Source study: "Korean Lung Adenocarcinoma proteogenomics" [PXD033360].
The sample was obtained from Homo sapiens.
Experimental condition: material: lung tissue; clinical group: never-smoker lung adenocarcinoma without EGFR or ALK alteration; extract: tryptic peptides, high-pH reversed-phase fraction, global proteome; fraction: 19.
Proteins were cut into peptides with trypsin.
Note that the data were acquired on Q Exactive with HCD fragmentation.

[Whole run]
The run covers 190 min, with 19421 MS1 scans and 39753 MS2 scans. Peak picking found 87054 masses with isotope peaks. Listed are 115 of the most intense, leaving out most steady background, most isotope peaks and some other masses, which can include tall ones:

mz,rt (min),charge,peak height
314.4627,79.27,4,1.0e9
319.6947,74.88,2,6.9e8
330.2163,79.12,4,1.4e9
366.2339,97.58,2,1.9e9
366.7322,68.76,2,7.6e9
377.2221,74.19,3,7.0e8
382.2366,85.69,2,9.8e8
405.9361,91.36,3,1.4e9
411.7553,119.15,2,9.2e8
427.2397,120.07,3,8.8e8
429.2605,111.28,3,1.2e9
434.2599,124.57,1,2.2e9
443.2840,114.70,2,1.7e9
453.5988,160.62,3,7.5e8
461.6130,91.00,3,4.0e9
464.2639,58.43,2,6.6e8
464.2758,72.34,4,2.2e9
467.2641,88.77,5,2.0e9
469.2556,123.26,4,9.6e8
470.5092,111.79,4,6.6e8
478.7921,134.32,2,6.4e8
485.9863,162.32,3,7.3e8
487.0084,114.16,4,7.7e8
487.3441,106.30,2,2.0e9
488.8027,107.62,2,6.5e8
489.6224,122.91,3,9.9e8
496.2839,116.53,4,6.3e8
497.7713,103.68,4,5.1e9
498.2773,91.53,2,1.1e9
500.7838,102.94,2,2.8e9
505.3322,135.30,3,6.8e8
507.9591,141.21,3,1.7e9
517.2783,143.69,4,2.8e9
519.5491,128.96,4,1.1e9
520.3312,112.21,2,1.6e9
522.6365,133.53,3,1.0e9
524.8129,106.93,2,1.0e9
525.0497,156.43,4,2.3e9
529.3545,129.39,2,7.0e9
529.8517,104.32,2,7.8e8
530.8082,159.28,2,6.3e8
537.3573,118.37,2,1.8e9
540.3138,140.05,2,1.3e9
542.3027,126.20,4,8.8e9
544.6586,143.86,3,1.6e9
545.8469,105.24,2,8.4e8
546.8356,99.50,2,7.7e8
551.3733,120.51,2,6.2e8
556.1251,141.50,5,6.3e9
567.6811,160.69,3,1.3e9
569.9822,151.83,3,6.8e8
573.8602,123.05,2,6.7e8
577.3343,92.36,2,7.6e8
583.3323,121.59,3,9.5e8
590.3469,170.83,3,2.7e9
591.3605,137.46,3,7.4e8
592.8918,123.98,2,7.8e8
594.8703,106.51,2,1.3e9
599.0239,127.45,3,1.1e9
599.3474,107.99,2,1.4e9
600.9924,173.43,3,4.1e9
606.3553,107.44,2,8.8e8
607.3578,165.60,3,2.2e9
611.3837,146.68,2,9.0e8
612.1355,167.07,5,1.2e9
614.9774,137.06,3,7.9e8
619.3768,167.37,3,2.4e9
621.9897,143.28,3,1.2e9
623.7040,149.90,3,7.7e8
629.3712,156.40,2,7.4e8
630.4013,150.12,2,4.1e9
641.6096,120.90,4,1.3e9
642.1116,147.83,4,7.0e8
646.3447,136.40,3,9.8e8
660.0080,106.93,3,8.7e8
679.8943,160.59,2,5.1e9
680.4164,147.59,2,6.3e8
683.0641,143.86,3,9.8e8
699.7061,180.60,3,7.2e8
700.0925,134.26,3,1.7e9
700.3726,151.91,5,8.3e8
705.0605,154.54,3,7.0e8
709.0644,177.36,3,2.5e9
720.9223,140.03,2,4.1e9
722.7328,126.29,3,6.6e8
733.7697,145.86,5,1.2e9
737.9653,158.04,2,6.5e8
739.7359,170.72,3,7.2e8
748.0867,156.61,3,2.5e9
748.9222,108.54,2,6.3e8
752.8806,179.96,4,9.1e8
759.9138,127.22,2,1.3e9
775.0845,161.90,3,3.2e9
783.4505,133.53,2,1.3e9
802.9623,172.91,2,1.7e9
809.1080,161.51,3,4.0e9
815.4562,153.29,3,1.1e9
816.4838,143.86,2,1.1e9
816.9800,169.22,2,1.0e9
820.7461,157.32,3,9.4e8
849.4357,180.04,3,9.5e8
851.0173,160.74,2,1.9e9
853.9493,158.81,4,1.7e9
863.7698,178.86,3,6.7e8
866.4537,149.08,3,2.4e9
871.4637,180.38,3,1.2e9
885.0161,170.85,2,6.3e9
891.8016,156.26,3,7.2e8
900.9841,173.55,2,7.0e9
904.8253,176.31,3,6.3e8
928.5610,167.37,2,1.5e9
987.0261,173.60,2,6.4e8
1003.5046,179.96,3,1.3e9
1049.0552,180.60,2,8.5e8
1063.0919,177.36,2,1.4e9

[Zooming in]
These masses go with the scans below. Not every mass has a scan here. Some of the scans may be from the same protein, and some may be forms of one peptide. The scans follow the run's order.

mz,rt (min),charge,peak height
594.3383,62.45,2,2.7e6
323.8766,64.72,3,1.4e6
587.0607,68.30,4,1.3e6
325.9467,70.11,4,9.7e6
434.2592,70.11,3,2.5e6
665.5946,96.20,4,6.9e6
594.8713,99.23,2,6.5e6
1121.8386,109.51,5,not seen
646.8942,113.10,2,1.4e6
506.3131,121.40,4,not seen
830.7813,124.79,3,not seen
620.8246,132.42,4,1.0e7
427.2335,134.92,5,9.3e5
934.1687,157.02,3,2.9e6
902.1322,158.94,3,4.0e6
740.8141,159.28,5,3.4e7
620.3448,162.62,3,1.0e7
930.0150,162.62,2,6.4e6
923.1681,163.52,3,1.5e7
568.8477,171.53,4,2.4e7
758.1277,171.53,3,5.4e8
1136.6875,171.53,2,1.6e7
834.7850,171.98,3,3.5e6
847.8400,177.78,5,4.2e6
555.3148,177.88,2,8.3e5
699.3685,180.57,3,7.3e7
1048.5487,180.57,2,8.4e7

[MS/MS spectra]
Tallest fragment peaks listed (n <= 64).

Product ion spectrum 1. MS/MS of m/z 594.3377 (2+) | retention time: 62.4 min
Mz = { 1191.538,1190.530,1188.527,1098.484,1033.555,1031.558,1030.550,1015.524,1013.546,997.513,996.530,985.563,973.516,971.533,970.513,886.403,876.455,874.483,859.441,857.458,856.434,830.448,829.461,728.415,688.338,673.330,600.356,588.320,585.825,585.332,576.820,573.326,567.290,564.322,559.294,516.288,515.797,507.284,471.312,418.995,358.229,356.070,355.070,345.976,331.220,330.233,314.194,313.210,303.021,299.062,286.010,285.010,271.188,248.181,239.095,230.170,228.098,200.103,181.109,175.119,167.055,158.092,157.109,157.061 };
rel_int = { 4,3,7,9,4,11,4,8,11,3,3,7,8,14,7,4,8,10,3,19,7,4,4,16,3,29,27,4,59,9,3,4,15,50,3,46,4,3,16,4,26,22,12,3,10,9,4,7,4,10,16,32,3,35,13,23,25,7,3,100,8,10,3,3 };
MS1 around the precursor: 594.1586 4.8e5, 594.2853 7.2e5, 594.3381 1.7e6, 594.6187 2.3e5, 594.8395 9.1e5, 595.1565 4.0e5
Peptide call: [TMT6plex]-QLEQERR
ID confidence: moderate
Source protein: Drebrin-like protein (DBNL, Q9UJU6), if the peptide is right
Peak annotations: y(1) (175.12); y(2) (331.22); y(4) (588.32); y(6) (830.45); b(1) (358.23); b(2) (471.31); b(3) (600.36); b(4) (728.42); b(5) (857.46); b(6)++ (507.28); y(1)-H2O (157.11); y(1)-NH3 (158.09); y(2)-H2O (313.21); y(2)-NH3 (314.19); b(6)-NH3 (996.53); a(1) (330.23); a(5) (829.46); precursor-H2O++ (585.33); precursor-NH3++ (585.83); intact tag (230.17)

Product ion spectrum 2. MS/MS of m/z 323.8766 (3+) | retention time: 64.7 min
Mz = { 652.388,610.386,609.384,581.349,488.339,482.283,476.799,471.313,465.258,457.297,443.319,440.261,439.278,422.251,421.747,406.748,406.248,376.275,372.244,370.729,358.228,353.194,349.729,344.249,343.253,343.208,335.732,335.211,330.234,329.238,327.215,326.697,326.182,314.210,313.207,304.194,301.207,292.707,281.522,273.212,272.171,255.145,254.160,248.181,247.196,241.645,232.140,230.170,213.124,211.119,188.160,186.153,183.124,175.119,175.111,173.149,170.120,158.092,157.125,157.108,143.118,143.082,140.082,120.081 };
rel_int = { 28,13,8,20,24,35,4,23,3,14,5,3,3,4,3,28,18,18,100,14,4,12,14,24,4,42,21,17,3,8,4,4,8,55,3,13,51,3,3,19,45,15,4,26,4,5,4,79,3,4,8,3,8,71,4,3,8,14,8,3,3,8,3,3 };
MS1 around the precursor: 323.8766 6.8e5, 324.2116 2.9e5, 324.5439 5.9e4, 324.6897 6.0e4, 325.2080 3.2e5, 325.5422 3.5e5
Peptide call: [TMT6plex]-AAVRAPR
ID confidence: very high
Source protein: Hepatoma-derived growth factor-related protein 2 (HDGFL2, Q7Z4V5)
Peak annotations: y(1) (175.12); y(2) (272.17); y(3) (343.21); y(6)++ (335.21); b(1) (301.21); b(2) (372.24); b(3) (471.31); b(4)++ (314.21); b(5)++ (349.73); y(1)-H2O (157.11); y(1)-NH3 (158.09); y(2)-H2O (254.16); y(2)-NH3 (255.15); y(3)-NH3 (326.18); y(4)-NH3 (482.28); y(4)-NH3++ (241.65); y(5)-NH3 (581.35); y(6)-NH3 (652.39); y(6)-NH3++ (326.70); b(4)-NH3 (610.39); a(1) (273.21); a(2) (344.25); a(3) (443.32); AVR internal (327.22); intact tag (230.17)

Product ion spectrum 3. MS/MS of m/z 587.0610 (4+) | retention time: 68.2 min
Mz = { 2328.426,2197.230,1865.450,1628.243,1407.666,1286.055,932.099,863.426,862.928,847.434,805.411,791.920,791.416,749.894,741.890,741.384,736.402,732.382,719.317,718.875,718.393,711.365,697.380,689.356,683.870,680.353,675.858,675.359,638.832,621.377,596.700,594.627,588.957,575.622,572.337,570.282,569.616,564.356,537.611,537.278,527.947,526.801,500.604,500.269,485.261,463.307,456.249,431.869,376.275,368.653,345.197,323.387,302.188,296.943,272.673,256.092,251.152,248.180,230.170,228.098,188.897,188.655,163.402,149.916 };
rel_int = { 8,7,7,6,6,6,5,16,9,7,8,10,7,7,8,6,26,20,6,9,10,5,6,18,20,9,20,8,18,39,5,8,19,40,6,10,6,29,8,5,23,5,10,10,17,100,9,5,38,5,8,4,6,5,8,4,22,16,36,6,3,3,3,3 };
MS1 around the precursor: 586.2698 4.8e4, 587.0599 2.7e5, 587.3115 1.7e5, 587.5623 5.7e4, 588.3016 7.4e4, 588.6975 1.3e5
Peptide call: [TMT6plex]-DRAPPERGGAGTSQDGTSK[TMT6plex]
ID confidence: very high
Source protein: Nuclear RNA export factor 1 (NXF1, Q9UBU9)
Peak annotations: y(1) (376.28); y(2) (463.31); y(3) (564.36); y(4) (621.38); y(5) (736.40); b(1) (345.20); b(2)++ (251.15); b(3) (572.34); b(13)++ (741.38); b(14)++ (805.41); b(14)+++ (537.28); b(15)++ (862.93); b(15)+++ (575.62); b(16)+++ (594.63); y(4)-H2O++ (302.19); y(5)-H2O (718.39); y(6)-NH3 (847.43); b(11)-NH3++ (638.83); b(12)-NH3++ (689.36); b(13)-H2O++ (732.38); intact tag (230.17); b(14)+++ M+1 (537.61); b(13)++ M+1 (741.89); b(15)++ M+1 (863.43)

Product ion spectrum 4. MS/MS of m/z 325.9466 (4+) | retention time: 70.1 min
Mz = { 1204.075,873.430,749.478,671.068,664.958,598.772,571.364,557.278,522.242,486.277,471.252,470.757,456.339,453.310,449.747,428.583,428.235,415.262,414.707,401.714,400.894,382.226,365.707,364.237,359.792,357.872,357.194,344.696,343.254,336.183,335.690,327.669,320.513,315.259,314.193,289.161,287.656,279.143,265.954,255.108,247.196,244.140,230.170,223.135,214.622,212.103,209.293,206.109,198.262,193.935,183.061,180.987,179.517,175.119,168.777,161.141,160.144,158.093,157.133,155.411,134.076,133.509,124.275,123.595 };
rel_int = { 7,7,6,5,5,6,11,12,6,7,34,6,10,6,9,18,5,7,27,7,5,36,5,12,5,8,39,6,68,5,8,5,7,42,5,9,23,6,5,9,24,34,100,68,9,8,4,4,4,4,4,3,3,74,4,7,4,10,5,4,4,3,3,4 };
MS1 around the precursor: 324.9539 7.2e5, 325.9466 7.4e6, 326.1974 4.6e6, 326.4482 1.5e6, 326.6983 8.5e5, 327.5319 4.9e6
Peptide call: [TMT6plex]-ILDRENRR
ID confidence: high
Source protein: Nuclear RNA export factor 1 (NXF1, Q9UBU9)
Peak annotations: y(1) (175.12); y(3)++ (223.14); y(4)++ (287.66); y(5)++ (365.71); y(5)+++ (244.14); b(1) (343.25); b(2) (456.34); b(3) (571.36); b(4)++ (364.24); y(1)-NH3 (158.09); y(2)-NH3 (314.19); y(3)-NH3 (428.24); y(3)-NH3++ (214.62); y(4)-NH3 (557.28); y(4)-NH3++ (279.14); y(5)-NH3++ (357.19); y(6)-NH3++ (414.71); y(7)-H2O++ (470.76); y(7)-NH3++ (471.25); a(1) (315.26); intact tag (230.17)

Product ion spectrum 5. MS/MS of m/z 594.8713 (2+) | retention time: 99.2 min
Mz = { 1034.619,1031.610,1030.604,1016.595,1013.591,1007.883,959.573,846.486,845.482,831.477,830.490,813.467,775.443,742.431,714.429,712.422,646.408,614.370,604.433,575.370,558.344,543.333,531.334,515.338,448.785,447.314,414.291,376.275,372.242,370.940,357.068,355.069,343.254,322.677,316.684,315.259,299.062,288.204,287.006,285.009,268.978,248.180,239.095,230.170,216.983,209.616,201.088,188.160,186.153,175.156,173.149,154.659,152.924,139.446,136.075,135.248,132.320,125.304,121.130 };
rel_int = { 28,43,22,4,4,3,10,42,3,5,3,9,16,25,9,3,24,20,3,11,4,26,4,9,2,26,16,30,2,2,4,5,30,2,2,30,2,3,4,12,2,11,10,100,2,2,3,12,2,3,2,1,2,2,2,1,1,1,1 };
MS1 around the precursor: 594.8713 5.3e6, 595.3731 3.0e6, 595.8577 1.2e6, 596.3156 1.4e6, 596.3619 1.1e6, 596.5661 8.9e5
Peptide call: [TMT6plex]-IAEAQAK[TMT6plex]
ID confidence: very high
Source protein: Arginine and glutamate-rich protein 1 (ARGLU1, Q9NWB6)
Peak annotations: y(1) (376.28); y(2) (447.31); y(3) (575.37); y(4) (646.41); y(5) (775.44); y(6) (846.49); b(1) (343.25); b(2) (414.29); b(3) (543.33); b(4) (614.37); b(5) (742.43); b(6) (813.47); y(3)-NH3 (558.34); a(1) (315.26); a(3) (515.34); a(5) (714.43); AE internal (201.09); intact tag (230.17)

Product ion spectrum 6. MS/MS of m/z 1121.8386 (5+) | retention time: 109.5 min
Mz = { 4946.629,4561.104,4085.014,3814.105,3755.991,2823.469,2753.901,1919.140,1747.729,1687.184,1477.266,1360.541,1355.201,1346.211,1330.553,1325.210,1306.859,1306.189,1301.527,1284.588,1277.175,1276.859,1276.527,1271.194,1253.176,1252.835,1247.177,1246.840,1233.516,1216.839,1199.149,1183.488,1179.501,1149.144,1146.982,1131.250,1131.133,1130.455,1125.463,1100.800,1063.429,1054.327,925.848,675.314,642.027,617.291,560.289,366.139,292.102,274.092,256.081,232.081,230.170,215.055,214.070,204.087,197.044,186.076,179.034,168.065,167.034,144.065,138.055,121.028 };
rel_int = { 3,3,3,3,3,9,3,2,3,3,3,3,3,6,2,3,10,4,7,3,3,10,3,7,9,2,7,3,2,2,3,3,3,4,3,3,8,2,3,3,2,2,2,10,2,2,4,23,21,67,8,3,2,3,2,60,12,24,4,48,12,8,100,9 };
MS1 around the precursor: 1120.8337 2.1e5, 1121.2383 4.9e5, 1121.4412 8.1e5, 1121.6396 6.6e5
Peptide call: unidentified

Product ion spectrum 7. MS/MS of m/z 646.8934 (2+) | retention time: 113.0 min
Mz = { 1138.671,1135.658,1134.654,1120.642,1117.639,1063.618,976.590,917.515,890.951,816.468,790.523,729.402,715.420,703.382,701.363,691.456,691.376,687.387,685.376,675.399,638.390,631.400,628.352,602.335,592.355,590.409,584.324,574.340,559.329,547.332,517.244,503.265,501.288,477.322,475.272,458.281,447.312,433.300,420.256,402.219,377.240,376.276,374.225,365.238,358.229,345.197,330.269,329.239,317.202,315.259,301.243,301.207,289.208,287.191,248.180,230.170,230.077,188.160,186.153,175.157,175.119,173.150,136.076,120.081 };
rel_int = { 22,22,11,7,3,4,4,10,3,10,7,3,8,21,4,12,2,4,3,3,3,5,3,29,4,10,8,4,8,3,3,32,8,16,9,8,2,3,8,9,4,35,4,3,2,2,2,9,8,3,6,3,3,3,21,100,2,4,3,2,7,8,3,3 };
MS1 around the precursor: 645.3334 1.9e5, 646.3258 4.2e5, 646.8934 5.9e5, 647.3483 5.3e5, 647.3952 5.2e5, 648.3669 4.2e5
Peptide call: [TMT6plex]-SGEVTLTK[TMT6plex]
ID confidence: very high
Source protein: Histone-lysine N-methyltransferase EHMT2 (EHMT2, Q96KQ7)
Peak annotations: y(1) (376.28); y(2) (477.32); y(3) (590.41); y(4) (691.46); y(5) (790.52); y(7) (976.59); b(1) (317.20); b(2) (374.23); b(3) (503.27); b(4) (602.34); b(5) (703.38); b(6) (816.47); b(7) (917.52); b(4)-H2O (584.32); b(5)-H2O (685.38); a(1) (289.21); a(3) (475.27); a(4) (574.34); intact tag (230.17)

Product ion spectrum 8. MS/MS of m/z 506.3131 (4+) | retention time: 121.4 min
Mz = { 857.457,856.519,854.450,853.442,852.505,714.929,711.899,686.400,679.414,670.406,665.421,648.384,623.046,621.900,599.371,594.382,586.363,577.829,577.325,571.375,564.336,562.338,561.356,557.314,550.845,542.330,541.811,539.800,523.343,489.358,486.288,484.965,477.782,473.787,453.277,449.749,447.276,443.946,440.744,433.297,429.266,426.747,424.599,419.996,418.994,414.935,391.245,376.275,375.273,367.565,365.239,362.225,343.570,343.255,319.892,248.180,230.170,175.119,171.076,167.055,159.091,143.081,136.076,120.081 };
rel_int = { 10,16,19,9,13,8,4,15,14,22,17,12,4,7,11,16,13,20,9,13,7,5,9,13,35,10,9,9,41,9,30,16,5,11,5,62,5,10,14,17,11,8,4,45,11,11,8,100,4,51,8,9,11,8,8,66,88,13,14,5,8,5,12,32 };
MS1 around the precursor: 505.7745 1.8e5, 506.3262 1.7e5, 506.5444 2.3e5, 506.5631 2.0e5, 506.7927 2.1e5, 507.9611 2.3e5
Peptide call: no reliable match

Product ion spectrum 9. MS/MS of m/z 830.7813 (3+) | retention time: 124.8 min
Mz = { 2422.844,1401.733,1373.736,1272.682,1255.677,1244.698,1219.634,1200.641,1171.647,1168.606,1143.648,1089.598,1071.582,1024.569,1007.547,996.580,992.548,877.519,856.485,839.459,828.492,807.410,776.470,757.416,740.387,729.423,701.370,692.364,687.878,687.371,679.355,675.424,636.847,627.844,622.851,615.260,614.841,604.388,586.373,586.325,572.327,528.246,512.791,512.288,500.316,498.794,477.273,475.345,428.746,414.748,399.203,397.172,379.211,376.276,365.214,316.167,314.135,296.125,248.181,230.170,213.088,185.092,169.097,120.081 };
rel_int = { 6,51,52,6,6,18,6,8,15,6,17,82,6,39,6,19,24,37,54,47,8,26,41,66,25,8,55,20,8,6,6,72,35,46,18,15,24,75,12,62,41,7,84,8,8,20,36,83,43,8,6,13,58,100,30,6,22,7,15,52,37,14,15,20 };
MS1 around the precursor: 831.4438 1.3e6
Peptide call: [TMT6plex]-NRQEVPAFTEPDTTAEVK[TMT6plex]
ID confidence: very high
Source protein: Activating signal cointegrator 1 (TRIP4, Q15650)
Peak annotations: y(1) (376.28); y(2) (475.35); y(3) (604.39); y(4) (675.42); y(5) (776.47); y(6) (877.52); y(7) (992.55); y(8) (1089.60); b(2) (500.32); b(4) (757.42); b(4)++ (379.21); b(5) (856.49); b(5)++ (428.75); b(6)++ (477.27); b(7) (1024.57); b(7)++ (512.79); b(8) (1171.65); b(8)++ (586.33); b(9) (1272.68); b(9)++ (636.85); b(10) (1401.73); b(10)++ (701.37); b(12)++ (807.41); y(3)-H2O (586.37); y(8)-H2O (1071.58); y(9)-H2O (1200.64); b(4)-NH3 (740.39); b(5)-NH3 (839.46); b(7)-NH3 (1007.55); b(9)-H2O++ (627.84); b(10)-H2O++ (692.36); a(4) (729.42); a(5) (828.49); a(7) (996.58); a(8) (1143.65); a(9) (1244.70); a(10) (1373.74); PA internal (169.10); PD-CO internal (185.09); PD internal (213.09); PDT-H2O internal (296.13); PDT internal (314.14); PAF internal (316.17); PDTTAE internal (615.26); imm(F) (120.08); intact tag (230.17)

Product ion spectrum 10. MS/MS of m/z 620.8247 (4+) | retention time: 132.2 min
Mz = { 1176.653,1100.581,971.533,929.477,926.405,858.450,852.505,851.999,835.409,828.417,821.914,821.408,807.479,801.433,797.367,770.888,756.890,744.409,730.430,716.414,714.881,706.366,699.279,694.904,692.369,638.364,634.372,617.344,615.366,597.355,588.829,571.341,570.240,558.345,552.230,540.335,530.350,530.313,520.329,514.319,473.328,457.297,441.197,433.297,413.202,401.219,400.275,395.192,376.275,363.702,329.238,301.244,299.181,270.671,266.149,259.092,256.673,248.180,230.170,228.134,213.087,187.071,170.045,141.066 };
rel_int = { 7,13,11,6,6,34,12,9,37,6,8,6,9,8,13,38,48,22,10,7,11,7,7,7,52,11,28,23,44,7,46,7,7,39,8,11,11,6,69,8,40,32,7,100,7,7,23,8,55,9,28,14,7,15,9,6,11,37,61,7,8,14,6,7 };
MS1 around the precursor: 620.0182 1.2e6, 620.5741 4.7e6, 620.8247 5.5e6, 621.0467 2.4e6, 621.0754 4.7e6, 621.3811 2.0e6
Peptide call: [TMT6plex]-VAGTGEGGLEEM[Oxidation]VEELNSGK[TMT6plex]
ID confidence: high
Source protein: Drebrin-like protein (DBNL, Q9UJU6)
Peak annotations: y(1) (376.28); y(2) (433.30); y(3) (520.33); y(4) (634.37); b(1) (329.24); b(2) (400.28); b(3) (457.30); b(4) (558.35); b(5) (615.37); b(6) (744.41); b(7) (801.43); b(8) (858.45); b(9) (971.53); b(10) (1100.58); y(4)-NH3 (617.34); y(5)-NH3 (730.43); b(4)-H2O (540.34); b(5)-H2O (597.36); a(1) (301.24); a(4) (530.35); a(6) (716.41); GE internal (187.07); LN internal (228.13); EE internal (259.09); intact tag (230.17)

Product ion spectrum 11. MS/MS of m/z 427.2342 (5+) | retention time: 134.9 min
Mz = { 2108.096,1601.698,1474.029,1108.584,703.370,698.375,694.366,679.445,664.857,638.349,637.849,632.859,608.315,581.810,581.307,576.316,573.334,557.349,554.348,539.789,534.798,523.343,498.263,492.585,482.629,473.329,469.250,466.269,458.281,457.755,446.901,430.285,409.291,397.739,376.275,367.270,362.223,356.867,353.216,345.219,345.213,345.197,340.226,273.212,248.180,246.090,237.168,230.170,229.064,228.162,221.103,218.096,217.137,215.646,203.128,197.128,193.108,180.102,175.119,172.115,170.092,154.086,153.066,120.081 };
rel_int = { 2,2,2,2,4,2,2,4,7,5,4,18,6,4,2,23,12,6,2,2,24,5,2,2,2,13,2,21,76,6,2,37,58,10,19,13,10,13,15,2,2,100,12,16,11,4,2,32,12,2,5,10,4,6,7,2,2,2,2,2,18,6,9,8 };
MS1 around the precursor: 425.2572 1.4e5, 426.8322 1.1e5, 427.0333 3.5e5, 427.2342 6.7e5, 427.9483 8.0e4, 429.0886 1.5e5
Peptide call: [TMT6plex]-DIVNMLM[Oxidation]HHDRFK[TMT6plex] at M+2
ID confidence: very high
Source protein: Glycogen phosphorylase, brain form (PYGB, P11216) (or a close relative)
Peak annotations: y(1) (376.28); y(2) (523.34); y(3) (679.45); y(3)++ (340.23); y(4)++ (397.74); y(5)++ (466.27); y(6)++ (534.80); y(6)+++ (356.87); y(7)++ (608.32); y(8)++ (664.86); b(1) (345.20); b(2) (458.28); b(3) (557.35); y(5)-NH3++ (457.76); y(7)-CH4SO++ (576.32); y(8)-CH4SO++ (632.86); a(2) (430.29); NM-CO internal (218.10); NM internal (246.09); imm(F) (120.08); intact tag (230.17)

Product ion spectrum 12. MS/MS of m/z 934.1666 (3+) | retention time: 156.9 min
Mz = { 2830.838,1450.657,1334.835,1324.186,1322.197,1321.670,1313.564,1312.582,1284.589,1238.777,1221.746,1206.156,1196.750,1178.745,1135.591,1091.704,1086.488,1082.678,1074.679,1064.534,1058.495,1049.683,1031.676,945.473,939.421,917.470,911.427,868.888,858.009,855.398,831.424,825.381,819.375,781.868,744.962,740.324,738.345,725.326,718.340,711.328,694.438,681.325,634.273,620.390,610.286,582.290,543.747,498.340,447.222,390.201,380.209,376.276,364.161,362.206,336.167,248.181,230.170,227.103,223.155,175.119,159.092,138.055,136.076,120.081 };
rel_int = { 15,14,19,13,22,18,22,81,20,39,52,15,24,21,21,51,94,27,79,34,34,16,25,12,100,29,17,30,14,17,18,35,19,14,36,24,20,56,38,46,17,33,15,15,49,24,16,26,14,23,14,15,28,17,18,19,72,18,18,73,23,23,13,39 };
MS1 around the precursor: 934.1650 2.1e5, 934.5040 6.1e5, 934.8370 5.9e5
Peptide call: [TMT6plex]-C[Carbamidomethyl]GYAGSNFPEHIFPALVGRPIIR
ID confidence: very high
Source protein: Actin-related protein 2 (ACTR2, P61160)
Peak annotations: y(1) (175.12); y(4) (498.34); y(10) (1091.70); y(11) (1238.78); y(13)++ (744.96); y(15)++ (858.01); y(22)++ (1206.16); b(1) (390.20); b(2) (447.22); b(3) (610.29); b(4) (681.33); b(5) (738.35); b(6) (825.38); b(7) (939.42); b(8) (1086.49); b(10) (1312.58); b(11)++ (725.33); b(12)++ (781.87); b(13)++ (855.40); y(6)-NH3 (694.44); y(10)-NH3 (1074.68); y(11)-NH3 (1221.75); y(12)-NH3 (1334.84); a(1) (362.21); a(3) (582.29); a(7) (911.43); a(8) (1058.50); a(10) (1284.59); PE internal (227.10); PEH internal (364.16); imm(F) (120.08); imm(Y) (136.08); intact tag (230.17)

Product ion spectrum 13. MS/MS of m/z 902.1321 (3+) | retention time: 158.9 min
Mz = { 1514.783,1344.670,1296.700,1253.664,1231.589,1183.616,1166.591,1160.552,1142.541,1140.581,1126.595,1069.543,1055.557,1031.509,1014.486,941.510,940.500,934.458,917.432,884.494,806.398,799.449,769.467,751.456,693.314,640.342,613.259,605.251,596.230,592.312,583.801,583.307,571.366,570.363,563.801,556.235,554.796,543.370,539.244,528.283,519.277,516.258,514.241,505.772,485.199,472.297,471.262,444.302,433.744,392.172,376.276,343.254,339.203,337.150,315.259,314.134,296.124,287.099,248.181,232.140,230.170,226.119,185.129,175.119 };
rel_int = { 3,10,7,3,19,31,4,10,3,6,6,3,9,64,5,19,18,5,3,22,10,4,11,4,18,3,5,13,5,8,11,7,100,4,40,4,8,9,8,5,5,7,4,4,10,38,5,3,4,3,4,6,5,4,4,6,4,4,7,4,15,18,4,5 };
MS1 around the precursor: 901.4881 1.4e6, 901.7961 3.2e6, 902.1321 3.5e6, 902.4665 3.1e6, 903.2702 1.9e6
Peptide call: [TMT6plex]-LEVPTDGNAGLLAEPQIAM[Oxidation]FC[Carbamidomethyl]GR
ID confidence: high
Next best: [TMT6plex]-LEVPTDGNAGLLAEP[Oxidation]QIAMFC[Carbamidomethyl]GR, very low
Positional isomers that this scan does not fully resolve.
Source protein: Amyloid-beta precursor protein (APP, P05067)
Peak annotations for the first candidate: y(1) (175.12); y(2) (232.14); y(3) (392.17); y(4) (539.24); b(1) (343.25); b(2) (472.30); b(3) (571.37); b(5) (769.47); b(6) (884.49); b(7) (941.51); b(8) (1055.56); b(9) (1126.60); b(10) (1183.62); b(11) (1296.70); y(6)-CH4SO (693.31); y(7)-CH4SO (806.40); y(8)-CH4SO (934.46); y(9)-CH4SO (1031.51); y(10)-CH4SO (1160.55); y(11)-CH4SO (1231.59); y(12)-CH4SO (1344.67); y(14)-CH4SO (1514.78); b(5)-H2O (751.46); b(10)-NH3 (1166.59); a(1) (315.26); a(2) (444.30); a(3) (543.37); LA internal (185.13); PQ internal (226.12); DGN internal (287.10); PTD-H2O internal (296.12); PTD internal (314.13); PQI internal (339.20); PTDGN internal (485.20); PTDGNA internal (556.24); intact tag (230.17)

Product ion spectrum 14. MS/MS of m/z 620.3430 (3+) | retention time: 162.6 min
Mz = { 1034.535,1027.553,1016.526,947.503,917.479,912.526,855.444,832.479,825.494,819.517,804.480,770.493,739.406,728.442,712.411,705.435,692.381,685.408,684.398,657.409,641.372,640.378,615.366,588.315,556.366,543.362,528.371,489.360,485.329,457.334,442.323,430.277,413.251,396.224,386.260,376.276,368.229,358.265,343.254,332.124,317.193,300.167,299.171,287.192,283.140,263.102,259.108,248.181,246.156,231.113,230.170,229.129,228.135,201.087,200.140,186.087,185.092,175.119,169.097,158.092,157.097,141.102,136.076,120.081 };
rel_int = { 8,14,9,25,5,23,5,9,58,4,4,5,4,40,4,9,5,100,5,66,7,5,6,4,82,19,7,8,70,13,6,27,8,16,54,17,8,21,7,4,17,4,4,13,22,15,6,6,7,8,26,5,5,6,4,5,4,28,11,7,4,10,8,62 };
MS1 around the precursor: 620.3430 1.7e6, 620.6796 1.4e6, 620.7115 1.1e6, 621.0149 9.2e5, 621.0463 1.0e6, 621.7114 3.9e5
Peptide call: [TMT6plex]-GVVAEFDSPANLIAAR
ID confidence: very high
Source protein: ATP-binding cassette sub-family C member 3 (ABCC3, O15438)
Peak annotations: y(1) (175.12); y(2) (246.16); y(3) (317.19); y(4) (430.28); y(5) (543.36); y(6) (657.41); y(7) (728.44); y(8) (825.49); y(8)++ (413.25); y(9) (912.53); y(10) (1027.55); b(1) (287.19); b(2) (386.26); b(3) (485.33); b(4) (556.37); b(5) (685.41); b(6) (832.48); b(7) (947.50); b(8) (1034.54); y(1)-NH3 (158.09); y(2)-NH3 (229.13); y(3)-NH3 (300.17); y(6)-NH3 (640.38); b(8)-H2O (1016.53); a(2) (358.27); a(3) (457.33); a(4) (528.37); a(6) (804.48); PA-CO internal (141.10); SP-CO internal (157.10); PA internal (169.10); SP internal (185.09); AN internal (186.09); NL-CO internal (200.14); AE internal (201.09); NL internal (228.14); FD internal (263.10); PAN internal (283.14); ANL internal (299.17); PANL internal (396.22); imm(F) (120.08); intact tag (230.17)

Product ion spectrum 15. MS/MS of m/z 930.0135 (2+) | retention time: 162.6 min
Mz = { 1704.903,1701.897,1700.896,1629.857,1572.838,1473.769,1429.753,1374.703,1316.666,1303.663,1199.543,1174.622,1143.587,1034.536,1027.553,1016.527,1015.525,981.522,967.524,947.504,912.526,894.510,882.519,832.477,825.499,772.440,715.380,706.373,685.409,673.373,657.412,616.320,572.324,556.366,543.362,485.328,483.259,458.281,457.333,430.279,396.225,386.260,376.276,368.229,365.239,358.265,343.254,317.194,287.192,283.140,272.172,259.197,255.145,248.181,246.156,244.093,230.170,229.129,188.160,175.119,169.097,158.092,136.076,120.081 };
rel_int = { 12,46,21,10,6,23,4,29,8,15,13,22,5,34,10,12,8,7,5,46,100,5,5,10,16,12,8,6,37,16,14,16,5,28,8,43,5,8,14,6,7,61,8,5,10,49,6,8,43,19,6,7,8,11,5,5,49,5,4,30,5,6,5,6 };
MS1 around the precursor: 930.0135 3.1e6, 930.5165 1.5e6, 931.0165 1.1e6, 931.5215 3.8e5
The same neutral mass as scan 14, at another charge and at about the same time. Shared peaks include scan 14's y(1), y(2), y(3), y(4), y(5), y(8), y(9) and y(10).
Peptide call: [TMT6plex]-GVVAEFDSPANLIAAR
ID confidence: very high
Source protein: ATP-binding cassette sub-family C member 3 (ABCC3, O15438)
Peak annotations: y(1) (175.12); y(2) (246.16); y(3) (317.19); y(4) (430.28); y(5) (543.36); y(8) (825.50); y(9) (912.53); y(10) (1027.55); y(11) (1174.62); y(12) (1303.66); y(13) (1374.70); y(14) (1473.77); y(15) (1572.84); b(1) (287.19); b(2) (386.26); b(3) (485.33); b(4) (556.37); b(5) (685.41); b(6) (832.48); b(7) (947.50); b(8) (1034.54); b(11) (1316.67); b(12) (1429.75); y(1)-NH3 (158.09); y(2)-NH3 (229.13); y(9)-H2O (894.51); b(8)-H2O (1016.53); a(1) (259.20); a(2) (358.27); a(3) (457.33); a(5) (657.41); PA internal (169.10); PAN internal (283.14); PANL internal (396.23); imm(F) (120.08); intact tag (230.17)

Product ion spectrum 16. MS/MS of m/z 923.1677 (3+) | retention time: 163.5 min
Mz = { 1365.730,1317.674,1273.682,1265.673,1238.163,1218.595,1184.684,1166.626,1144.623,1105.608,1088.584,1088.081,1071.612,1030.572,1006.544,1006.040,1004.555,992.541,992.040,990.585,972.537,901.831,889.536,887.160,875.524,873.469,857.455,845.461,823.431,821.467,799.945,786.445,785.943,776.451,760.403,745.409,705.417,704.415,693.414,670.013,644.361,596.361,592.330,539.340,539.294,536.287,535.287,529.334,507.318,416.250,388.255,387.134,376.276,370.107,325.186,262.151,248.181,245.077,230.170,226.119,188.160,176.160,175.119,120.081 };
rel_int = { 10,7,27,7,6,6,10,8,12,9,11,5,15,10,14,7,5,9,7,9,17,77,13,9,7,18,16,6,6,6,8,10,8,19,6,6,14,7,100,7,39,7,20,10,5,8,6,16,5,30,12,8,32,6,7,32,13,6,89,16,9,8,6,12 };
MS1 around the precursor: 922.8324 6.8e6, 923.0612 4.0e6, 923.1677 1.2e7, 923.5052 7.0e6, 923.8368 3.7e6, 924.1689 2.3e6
Peptide call: [TMT6plex]-WLDTQVVLAM[Oxidation]PYDTPVPGYK[TMT6plex]
ID confidence: very high
Source protein: Glycogen phosphorylase, brain form (PYGB, P11216)
Peak annotations: y(1) (376.28); y(2) (539.34); y(3) (596.36); y(4) (693.41); y(6) (889.54); y(7) (990.59); y(8) (1105.61); y(10) (1365.73); b(1) (416.25); b(2) (529.33); b(3) (644.36); b(4) (745.41); b(5) (873.47); b(6) (972.54); b(7) (1071.61); b(8) (1184.68); y(8)-NH3 (1088.58); a(1) (388.26); precursor-CH4SO+++ (901.83); intact tag (230.17)

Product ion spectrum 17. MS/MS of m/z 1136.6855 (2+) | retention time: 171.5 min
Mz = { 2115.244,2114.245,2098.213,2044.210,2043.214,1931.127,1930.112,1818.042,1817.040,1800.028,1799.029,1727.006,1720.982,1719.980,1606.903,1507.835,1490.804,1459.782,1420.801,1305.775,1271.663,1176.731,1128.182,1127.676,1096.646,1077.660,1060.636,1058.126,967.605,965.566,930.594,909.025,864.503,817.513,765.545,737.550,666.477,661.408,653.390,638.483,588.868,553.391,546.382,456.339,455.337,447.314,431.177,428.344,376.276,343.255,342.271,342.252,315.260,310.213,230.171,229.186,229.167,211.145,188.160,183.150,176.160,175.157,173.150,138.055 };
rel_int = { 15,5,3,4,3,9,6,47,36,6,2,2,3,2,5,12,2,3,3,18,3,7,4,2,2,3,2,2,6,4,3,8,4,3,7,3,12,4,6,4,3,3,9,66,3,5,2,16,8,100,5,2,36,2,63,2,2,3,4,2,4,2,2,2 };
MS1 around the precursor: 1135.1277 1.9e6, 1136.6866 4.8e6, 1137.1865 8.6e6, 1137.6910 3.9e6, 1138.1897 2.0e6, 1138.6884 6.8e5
Peptide call: [TMT6plex]-LLPLVSDEVFIRDVAK[TMT6plex]
ID confidence: very high
Source protein: Glycogen phosphorylase, brain form (PYGB, P11216)
Peak annotations: y(1) (376.28); y(2) (447.31); y(3) (546.38); y(4) (661.41); y(5) (817.51); y(6) (930.59); y(7) (1077.66); y(8) (1176.73); y(8)++ (588.87); y(9) (1305.78); y(9)++ (653.39); y(10) (1420.80); y(11) (1507.84); y(12) (1606.90); y(13) (1719.98); y(14) (1817.04); y(14)++ (909.03); y(15) (1930.11); y(15)++ (965.57); b(1) (343.26); b(2) (456.34); b(3) (553.39); b(4) (666.48); b(5) (765.55); b(7) (967.61); b(8) (1096.65); b(13) (1727.01); y(7)-NH3 (1060.64); y(11)-NH3 (1490.80); y(14)-H2O (1799.03); y(14)-NH3 (1800.03); a(1) (315.26); a(2) (428.34); a(4) (638.48); a(5) (737.55); precursor-H2O++ (1127.68); precursor-NH3++ (1128.18); LP-CO internal (183.15); LP internal (211.15); PLV internal (310.21); VSDE internal (431.18); intact tag (230.17); y(13) M+1 (1720.98); y(14) M+1 (1818.04); y(15) M+1 (1931.13)

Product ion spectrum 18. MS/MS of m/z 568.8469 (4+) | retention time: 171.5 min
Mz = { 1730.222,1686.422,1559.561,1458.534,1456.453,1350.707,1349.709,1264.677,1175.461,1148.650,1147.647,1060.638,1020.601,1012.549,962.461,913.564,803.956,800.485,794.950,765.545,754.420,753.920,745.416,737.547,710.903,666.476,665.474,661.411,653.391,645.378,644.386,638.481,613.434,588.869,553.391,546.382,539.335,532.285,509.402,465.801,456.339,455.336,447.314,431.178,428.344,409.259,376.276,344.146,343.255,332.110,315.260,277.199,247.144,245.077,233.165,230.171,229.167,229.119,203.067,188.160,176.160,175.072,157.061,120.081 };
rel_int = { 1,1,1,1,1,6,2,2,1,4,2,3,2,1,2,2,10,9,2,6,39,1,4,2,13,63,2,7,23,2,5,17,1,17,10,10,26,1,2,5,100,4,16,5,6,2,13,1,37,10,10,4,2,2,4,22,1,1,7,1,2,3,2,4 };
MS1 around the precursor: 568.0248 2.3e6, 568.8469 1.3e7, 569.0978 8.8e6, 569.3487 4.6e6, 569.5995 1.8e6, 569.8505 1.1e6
Same neutral mass as scan 17, at another charge and at about the same time. The peaks in common include scan 17's b(4), b(5), y(1), y(2), y(3), y(4), y(8)++ and y(9)++.
Peptide call: [TMT6plex]-LLPLVSDEVFIRDVAK[TMT6plex]
ID confidence: very high
Source protein: Glycogen phosphorylase, brain form (PYGB, P11216)
Peak annotations: y(1) (376.28); y(2) (447.31); y(3) (546.38); y(4) (661.41); y(5)++ (409.26); y(6)++ (465.80); y(7)++ (539.34); y(8)++ (588.87); y(9)++ (653.39); y(10)++ (710.90); y(11)++ (754.42); y(12)++ (803.96); b(1) (343.26); b(2) (456.34); b(3) (553.39); b(4) (666.48); b(5) (765.55); y(4)-NH3 (644.39); y(5)-NH3 (800.49); y(6)-NH3 (913.56); y(7)-NH3 (1060.64); y(11)-H2O++ (745.42); y(12)-H2O++ (794.95); a(1) (315.26); a(2) (428.34); a(4) (638.48); a(5) (737.55); SD-CO internal (175.07); SD internal (203.07); EV internal (229.12); DE internal (245.08); VF internal (247.14); SDE internal (332.11); DEV internal (344.15); VSDE internal (431.18); FIRD internal (532.29); imm(F) (120.08); intact tag (230.17)

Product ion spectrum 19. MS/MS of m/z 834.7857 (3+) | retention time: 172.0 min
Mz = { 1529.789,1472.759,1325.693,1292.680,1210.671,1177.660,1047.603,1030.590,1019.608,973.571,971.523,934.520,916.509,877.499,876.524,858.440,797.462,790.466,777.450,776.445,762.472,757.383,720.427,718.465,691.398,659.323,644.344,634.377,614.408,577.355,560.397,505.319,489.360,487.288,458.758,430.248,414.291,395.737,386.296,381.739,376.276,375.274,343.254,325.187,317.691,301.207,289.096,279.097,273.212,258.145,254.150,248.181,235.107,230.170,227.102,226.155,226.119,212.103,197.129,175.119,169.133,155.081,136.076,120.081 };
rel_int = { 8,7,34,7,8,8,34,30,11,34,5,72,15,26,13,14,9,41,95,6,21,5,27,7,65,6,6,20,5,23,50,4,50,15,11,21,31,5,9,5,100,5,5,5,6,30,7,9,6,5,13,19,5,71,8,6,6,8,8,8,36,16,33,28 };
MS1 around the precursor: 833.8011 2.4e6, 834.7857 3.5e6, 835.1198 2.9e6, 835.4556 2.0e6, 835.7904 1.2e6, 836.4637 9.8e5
Peptide call: [TMT6plex]-AIYGGVSGLYDFGPVGC[Carbamidomethyl]ALK[TMT6plex]
ID confidence: very high
Source protein: Glycine--tRNA ligase (GARS1, P41250)
Peak annotations: y(1) (376.28); y(2) (489.36); y(3) (560.40); y(4) (720.43); y(5) (777.45); y(6) (876.52); y(7) (973.57); y(7)++ (487.29); y(8) (1030.59); y(9) (1177.66); y(10) (1292.68); b(1) (301.21); b(2) (414.29); b(3) (577.36); b(4) (634.38); b(5) (691.40); b(6) (790.47); b(7) (877.50); b(8) (934.52); b(9) (1047.60); b(10) (1210.67); b(11) (1325.69); b(12) (1472.76); b(13) (1529.79); y(6)-NH3++ (430.25); b(8)-H2O (916.51); a(1) (273.21); a(2) (386.30); a(6) (762.47); a(9) (1019.61); GP internal (155.08); PV-CO internal (169.13); PV internal (197.13); GPV internal (254.15); SGL internal (258.15); YD internal (279.10); GC[Carbamidomethyl]A internal (289.10); imm(F) (120.08); imm(Y) (136.08); intact tag (230.17)

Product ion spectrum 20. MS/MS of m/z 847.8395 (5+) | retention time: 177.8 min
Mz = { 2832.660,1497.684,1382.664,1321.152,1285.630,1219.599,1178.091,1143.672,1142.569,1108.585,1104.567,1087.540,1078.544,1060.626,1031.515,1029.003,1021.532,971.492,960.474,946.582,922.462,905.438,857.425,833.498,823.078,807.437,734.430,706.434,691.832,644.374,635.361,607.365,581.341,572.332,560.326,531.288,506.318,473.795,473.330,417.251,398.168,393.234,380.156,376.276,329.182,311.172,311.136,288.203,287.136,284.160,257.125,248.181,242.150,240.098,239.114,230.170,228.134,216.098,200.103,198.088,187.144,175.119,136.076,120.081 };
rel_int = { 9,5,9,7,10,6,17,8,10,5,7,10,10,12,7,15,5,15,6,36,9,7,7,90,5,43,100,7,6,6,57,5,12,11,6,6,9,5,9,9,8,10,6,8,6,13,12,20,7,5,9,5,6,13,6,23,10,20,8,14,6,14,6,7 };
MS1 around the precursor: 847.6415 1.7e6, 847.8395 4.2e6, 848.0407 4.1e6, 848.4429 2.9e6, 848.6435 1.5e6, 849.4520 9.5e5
Peptide call: [TMT6plex]-YLEVVLNTLQQASQAQVDK[TMT6plex]SDYDM[Oxidation]VDYLNELR
ID confidence: high
Source protein: Importin subunit beta-1 (KPNB1, Q14974)
Peak annotations: y(1) (175.12); y(2) (288.20); y(4) (531.29); y(5) (644.37); y(6) (807.44); y(7) (922.46); y(8) (1021.53); b(1) (393.23); b(2) (506.32); b(3) (635.36); b(4) (734.43); b(5) (833.50); b(6) (946.58); b(7) (1060.63); y(7)-NH3 (905.44); y(9)-CH4SO (1104.57); y(10)-CH4SO (1219.60); y(11)-CH4SO (1382.66); y(12)-CH4SO (1497.68); b(8)-H2O (1143.67); a(3) (607.37); a(4) (706.43); NT-H2O internal (198.09); QA internal (200.10); NT internal (216.10); LN internal (228.13); LQ internal (242.15); QQ internal (257.13); QAS internal (287.14); LNT-H2O internal (311.17); LNT internal (329.18); DK[TMT6plex]S internal (560.33); imm(Y) (136.08); intact tag (230.17)

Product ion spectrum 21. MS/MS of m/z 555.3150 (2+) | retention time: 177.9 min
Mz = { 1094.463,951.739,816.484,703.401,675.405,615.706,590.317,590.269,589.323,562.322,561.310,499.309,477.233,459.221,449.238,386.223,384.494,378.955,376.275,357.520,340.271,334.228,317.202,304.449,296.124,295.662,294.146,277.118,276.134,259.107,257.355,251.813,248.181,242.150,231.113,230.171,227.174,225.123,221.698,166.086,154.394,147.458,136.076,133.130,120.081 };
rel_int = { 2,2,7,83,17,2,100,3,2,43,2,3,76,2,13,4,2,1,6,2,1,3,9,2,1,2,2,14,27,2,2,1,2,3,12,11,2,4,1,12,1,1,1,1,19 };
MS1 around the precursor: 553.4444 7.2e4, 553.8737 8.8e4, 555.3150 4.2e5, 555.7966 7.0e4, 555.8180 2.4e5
Peptide call: [TMT6plex]-SC[Carbamidomethyl]LLLQF
ID confidence: very high
Source protein: Ras-related protein Rab-2A (RAB2A, P61019) (or a close relative)
Peak annotations: y(1) (166.09); y(2) (294.15); b(1) (317.20); b(2) (477.23); b(3) (590.32); b(4) (703.40); b(5) (816.48); y(2)-H2O (276.13); y(2)-NH3 (277.12); b(2)-H2O (459.22); a(2) (449.24); a(3) (562.32); a(4) (675.41); LL internal (227.17); LQ internal (242.15); imm(F) (120.08); intact tag (230.17)

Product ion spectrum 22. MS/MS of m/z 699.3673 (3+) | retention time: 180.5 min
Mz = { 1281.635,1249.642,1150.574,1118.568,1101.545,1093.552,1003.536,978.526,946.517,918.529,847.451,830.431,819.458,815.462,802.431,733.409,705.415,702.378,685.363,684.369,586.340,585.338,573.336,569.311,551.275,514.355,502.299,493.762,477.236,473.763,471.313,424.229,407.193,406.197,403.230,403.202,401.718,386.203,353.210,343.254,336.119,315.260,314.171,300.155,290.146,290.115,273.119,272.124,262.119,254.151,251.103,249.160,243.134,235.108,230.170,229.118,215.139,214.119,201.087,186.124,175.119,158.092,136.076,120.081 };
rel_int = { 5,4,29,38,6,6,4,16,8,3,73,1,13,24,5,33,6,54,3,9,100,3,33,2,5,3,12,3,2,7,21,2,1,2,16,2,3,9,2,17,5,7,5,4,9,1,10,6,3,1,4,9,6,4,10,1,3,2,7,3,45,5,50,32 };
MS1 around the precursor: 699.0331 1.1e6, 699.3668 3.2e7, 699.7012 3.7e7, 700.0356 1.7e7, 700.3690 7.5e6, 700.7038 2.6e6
Peptide call: [TMT6plex]-LQDFNVGDYIEAVLDR
ID confidence: very high
Source protein: Glycogen phosphorylase, brain form (PYGB, P11216)
Peak annotations: y(1) (175.12); y(2) (290.15); y(3) (403.23); y(4) (502.30); y(5) (573.34); y(6) (702.38); y(7) (815.46); y(8) (978.53); y(9) (1093.55); y(10) (1150.57); y(11) (1249.64); b(1) (343.25); b(2) (471.31); b(3) (586.34); b(4) (733.41); b(5) (847.45); b(6) (946.52); b(7) (1003.54); b(8) (1118.57); b(9) (1281.64); y(1)-NH3 (158.09); y(2)-NH3 (273.12); y(3)-NH3 (386.20); y(6)-H2O (684.37); b(3)-NH3 (569.31); b(5)-NH3 (830.43); b(8)-NH3 (1101.55); a(1) (315.26); a(4) (705.42); a(5) (819.46); a(6) (918.53); NV-CO internal (186.12); EA internal (201.09); NV internal (214.12); IE-CO internal (215.14); LD internal (229.12); IE internal (243.13); FN internal (262.12); VGD internal (272.12); EAV internal (300.16); IEA internal (314.17); GDY internal (336.12); YIE internal (406.20); YIEA internal (477.24); imm(F) (120.08); imm(Y) (136.08); intact tag (230.17)

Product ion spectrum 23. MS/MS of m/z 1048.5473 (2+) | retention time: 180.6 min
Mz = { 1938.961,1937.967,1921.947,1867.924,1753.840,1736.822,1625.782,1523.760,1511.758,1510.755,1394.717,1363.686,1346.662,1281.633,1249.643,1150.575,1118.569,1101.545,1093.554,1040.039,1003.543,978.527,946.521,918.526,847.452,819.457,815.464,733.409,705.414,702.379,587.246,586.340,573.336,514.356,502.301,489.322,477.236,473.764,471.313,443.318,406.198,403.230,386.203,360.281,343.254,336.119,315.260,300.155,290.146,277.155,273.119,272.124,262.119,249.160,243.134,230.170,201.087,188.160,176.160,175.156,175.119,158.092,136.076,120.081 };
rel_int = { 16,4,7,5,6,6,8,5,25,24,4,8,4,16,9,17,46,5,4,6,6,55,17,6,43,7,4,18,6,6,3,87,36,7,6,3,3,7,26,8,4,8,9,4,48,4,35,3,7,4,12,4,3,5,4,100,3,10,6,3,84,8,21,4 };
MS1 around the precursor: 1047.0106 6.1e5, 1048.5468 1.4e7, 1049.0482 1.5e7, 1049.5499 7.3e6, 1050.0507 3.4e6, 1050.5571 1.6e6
Same neutral mass as scan 22, at another charge and at about the same time. Recurring here: that scan's y(4), y(5), y(6), y(7), y(8), y(9), y(10) and y(11).
Peptide call: [TMT6plex]-LQDFNVGDYIEAVLDR
ID confidence: very high
Source protein: Glycogen phosphorylase, brain form (PYGB, P11216)
Peak annotations: y(1) (175.12); y(2) (290.15); y(3) (403.23); y(4) (502.30); y(5) (573.34); y(6) (702.38); y(7) (815.46); y(8) (978.53); y(9) (1093.55); y(10) (1150.58); y(11) (1249.64); y(12) (1363.69); y(13) (1510.76); y(14) (1625.78); y(15) (1753.84); b(1) (343.25); b(2) (471.31); b(3) (586.34); b(4) (733.41); b(5) (847.45); b(6) (946.52); b(7) (1003.54); b(8) (1118.57); b(9) (1281.63); b(10) (1394.72); b(11) (1523.76); y(1)-NH3 (158.09); y(2)-NH3 (273.12); y(3)-NH3 (386.20); y(12)-NH3 (1346.66); y(15)-NH3 (1736.82); b(8)-NH3 (1101.55); a(1) (315.26); a(2) (443.32); a(4) (705.41); a(5) (819.46); a(6) (918.53); precursor-NH3++ (1040.04); EA internal (201.09); IE internal (243.13); YI-CO internal (249.16); FN internal (262.12); VGD internal (272.12); YI internal (277.16); EAV internal (300.16); GDY internal (336.12); YIE internal (406.20); YIEA internal (477.24); imm(F) (120.08); imm(Y) (136.08); intact tag (230.17); y(13) M+1 (1511.76)

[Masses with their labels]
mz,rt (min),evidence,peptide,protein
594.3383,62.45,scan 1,[TMT6plex]-QLEQERR (uncertain),"DBNL, if the peptide is right"
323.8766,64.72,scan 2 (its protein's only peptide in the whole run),[TMT6plex]-AAVRAPR,HDGFL2 (rests on one peptide)
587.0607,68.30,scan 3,[TMT6plex]-DRAPPERGGAGTSQDGTSK[TMT6plex],NXF1
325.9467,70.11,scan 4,[TMT6plex]-ILDRENRR,NXF1
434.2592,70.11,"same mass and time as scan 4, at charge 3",[TMT6plex]-ILDRENRR,NXF1
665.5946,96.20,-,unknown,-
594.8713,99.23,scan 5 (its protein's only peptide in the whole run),[TMT6plex]-IAEAQAK[TMT6plex],ARGLU1 (rests on one peptide)
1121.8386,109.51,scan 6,unknown,-
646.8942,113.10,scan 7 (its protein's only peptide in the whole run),[TMT6plex]-SGEVTLTK[TMT6plex],EHMT2 (rests on one peptide)
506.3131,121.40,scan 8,unknown,-
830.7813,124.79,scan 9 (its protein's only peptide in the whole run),[TMT6plex]-NRQEVPAFTEPDTTAEVK[TMT6plex],TRIP4 (rests on one peptide)
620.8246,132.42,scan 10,[TMT6plex]-VAGTGEGGLEEM[Oxidation]VEELNSGK[TMT6plex],DBNL
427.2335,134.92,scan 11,[TMT6plex]-DIVNMLM[Oxidation]HHDRFK[TMT6plex] at M+2,PYGB (or a close relative)
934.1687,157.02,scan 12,[TMT6plex]-C[Carbamidomethyl]GYAGSNFPEHIFPALVGRPIIR,ACTR2
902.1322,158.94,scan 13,[TMT6plex]-LEVPTDGNAGLLAEPQIAM[Oxidation]FC[Carbamidomethyl]GR (site uncertain),APP
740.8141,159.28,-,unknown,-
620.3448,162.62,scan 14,[TMT6plex]-GVVAEFDSPANLIAAR,ABCC3
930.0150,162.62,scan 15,[TMT6plex]-GVVAEFDSPANLIAAR,ABCC3
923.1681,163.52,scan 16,[TMT6plex]-WLDTQVVLAM[Oxidation]PYDTPVPGYK[TMT6plex],PYGB
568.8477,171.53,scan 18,[TMT6plex]-LLPLVSDEVFIRDVAK[TMT6plex],PYGB
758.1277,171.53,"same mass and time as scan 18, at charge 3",[TMT6plex]-LLPLVSDEVFIRDVAK[TMT6plex],PYGB
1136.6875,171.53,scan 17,[TMT6plex]-LLPLVSDEVFIRDVAK[TMT6plex],PYGB
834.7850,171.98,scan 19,[TMT6plex]-AIYGGVSGLYDFGPVGC[Carbamidomethyl]ALK[TMT6plex],GARS1
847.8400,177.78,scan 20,[TMT6plex]-YLEVVLNTLQQASQAQVDK[TMT6plex]SDYDM[Oxidation]VDYLNELR,KPNB1
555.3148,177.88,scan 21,[TMT6plex]-SC[Carbamidomethyl]LLLQF,RAB2A (or a close relative)
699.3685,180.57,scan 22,[TMT6plex]-LQDFNVGDYIEAVLDR,PYGB
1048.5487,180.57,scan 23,[TMT6plex]-LQDFNVGDYIEAVLDR,PYGB

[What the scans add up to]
- Scans 3 and 4: 2 peptides of Nuclear RNA export factor 1 (NXF1, Q9UBU9). These scans cover residues 99-117 and 179-186 of its 619 residues.
- Scans 11, 16, 17, 18, 22 and 23: 4 peptides of Glycogen phosphorylase, brain form (PYGB, P11216). These scans cover residues 216-235, 255-270, 522-537 and 761-773 of its 843 residues. 1 of the peptides could also come from a close relative.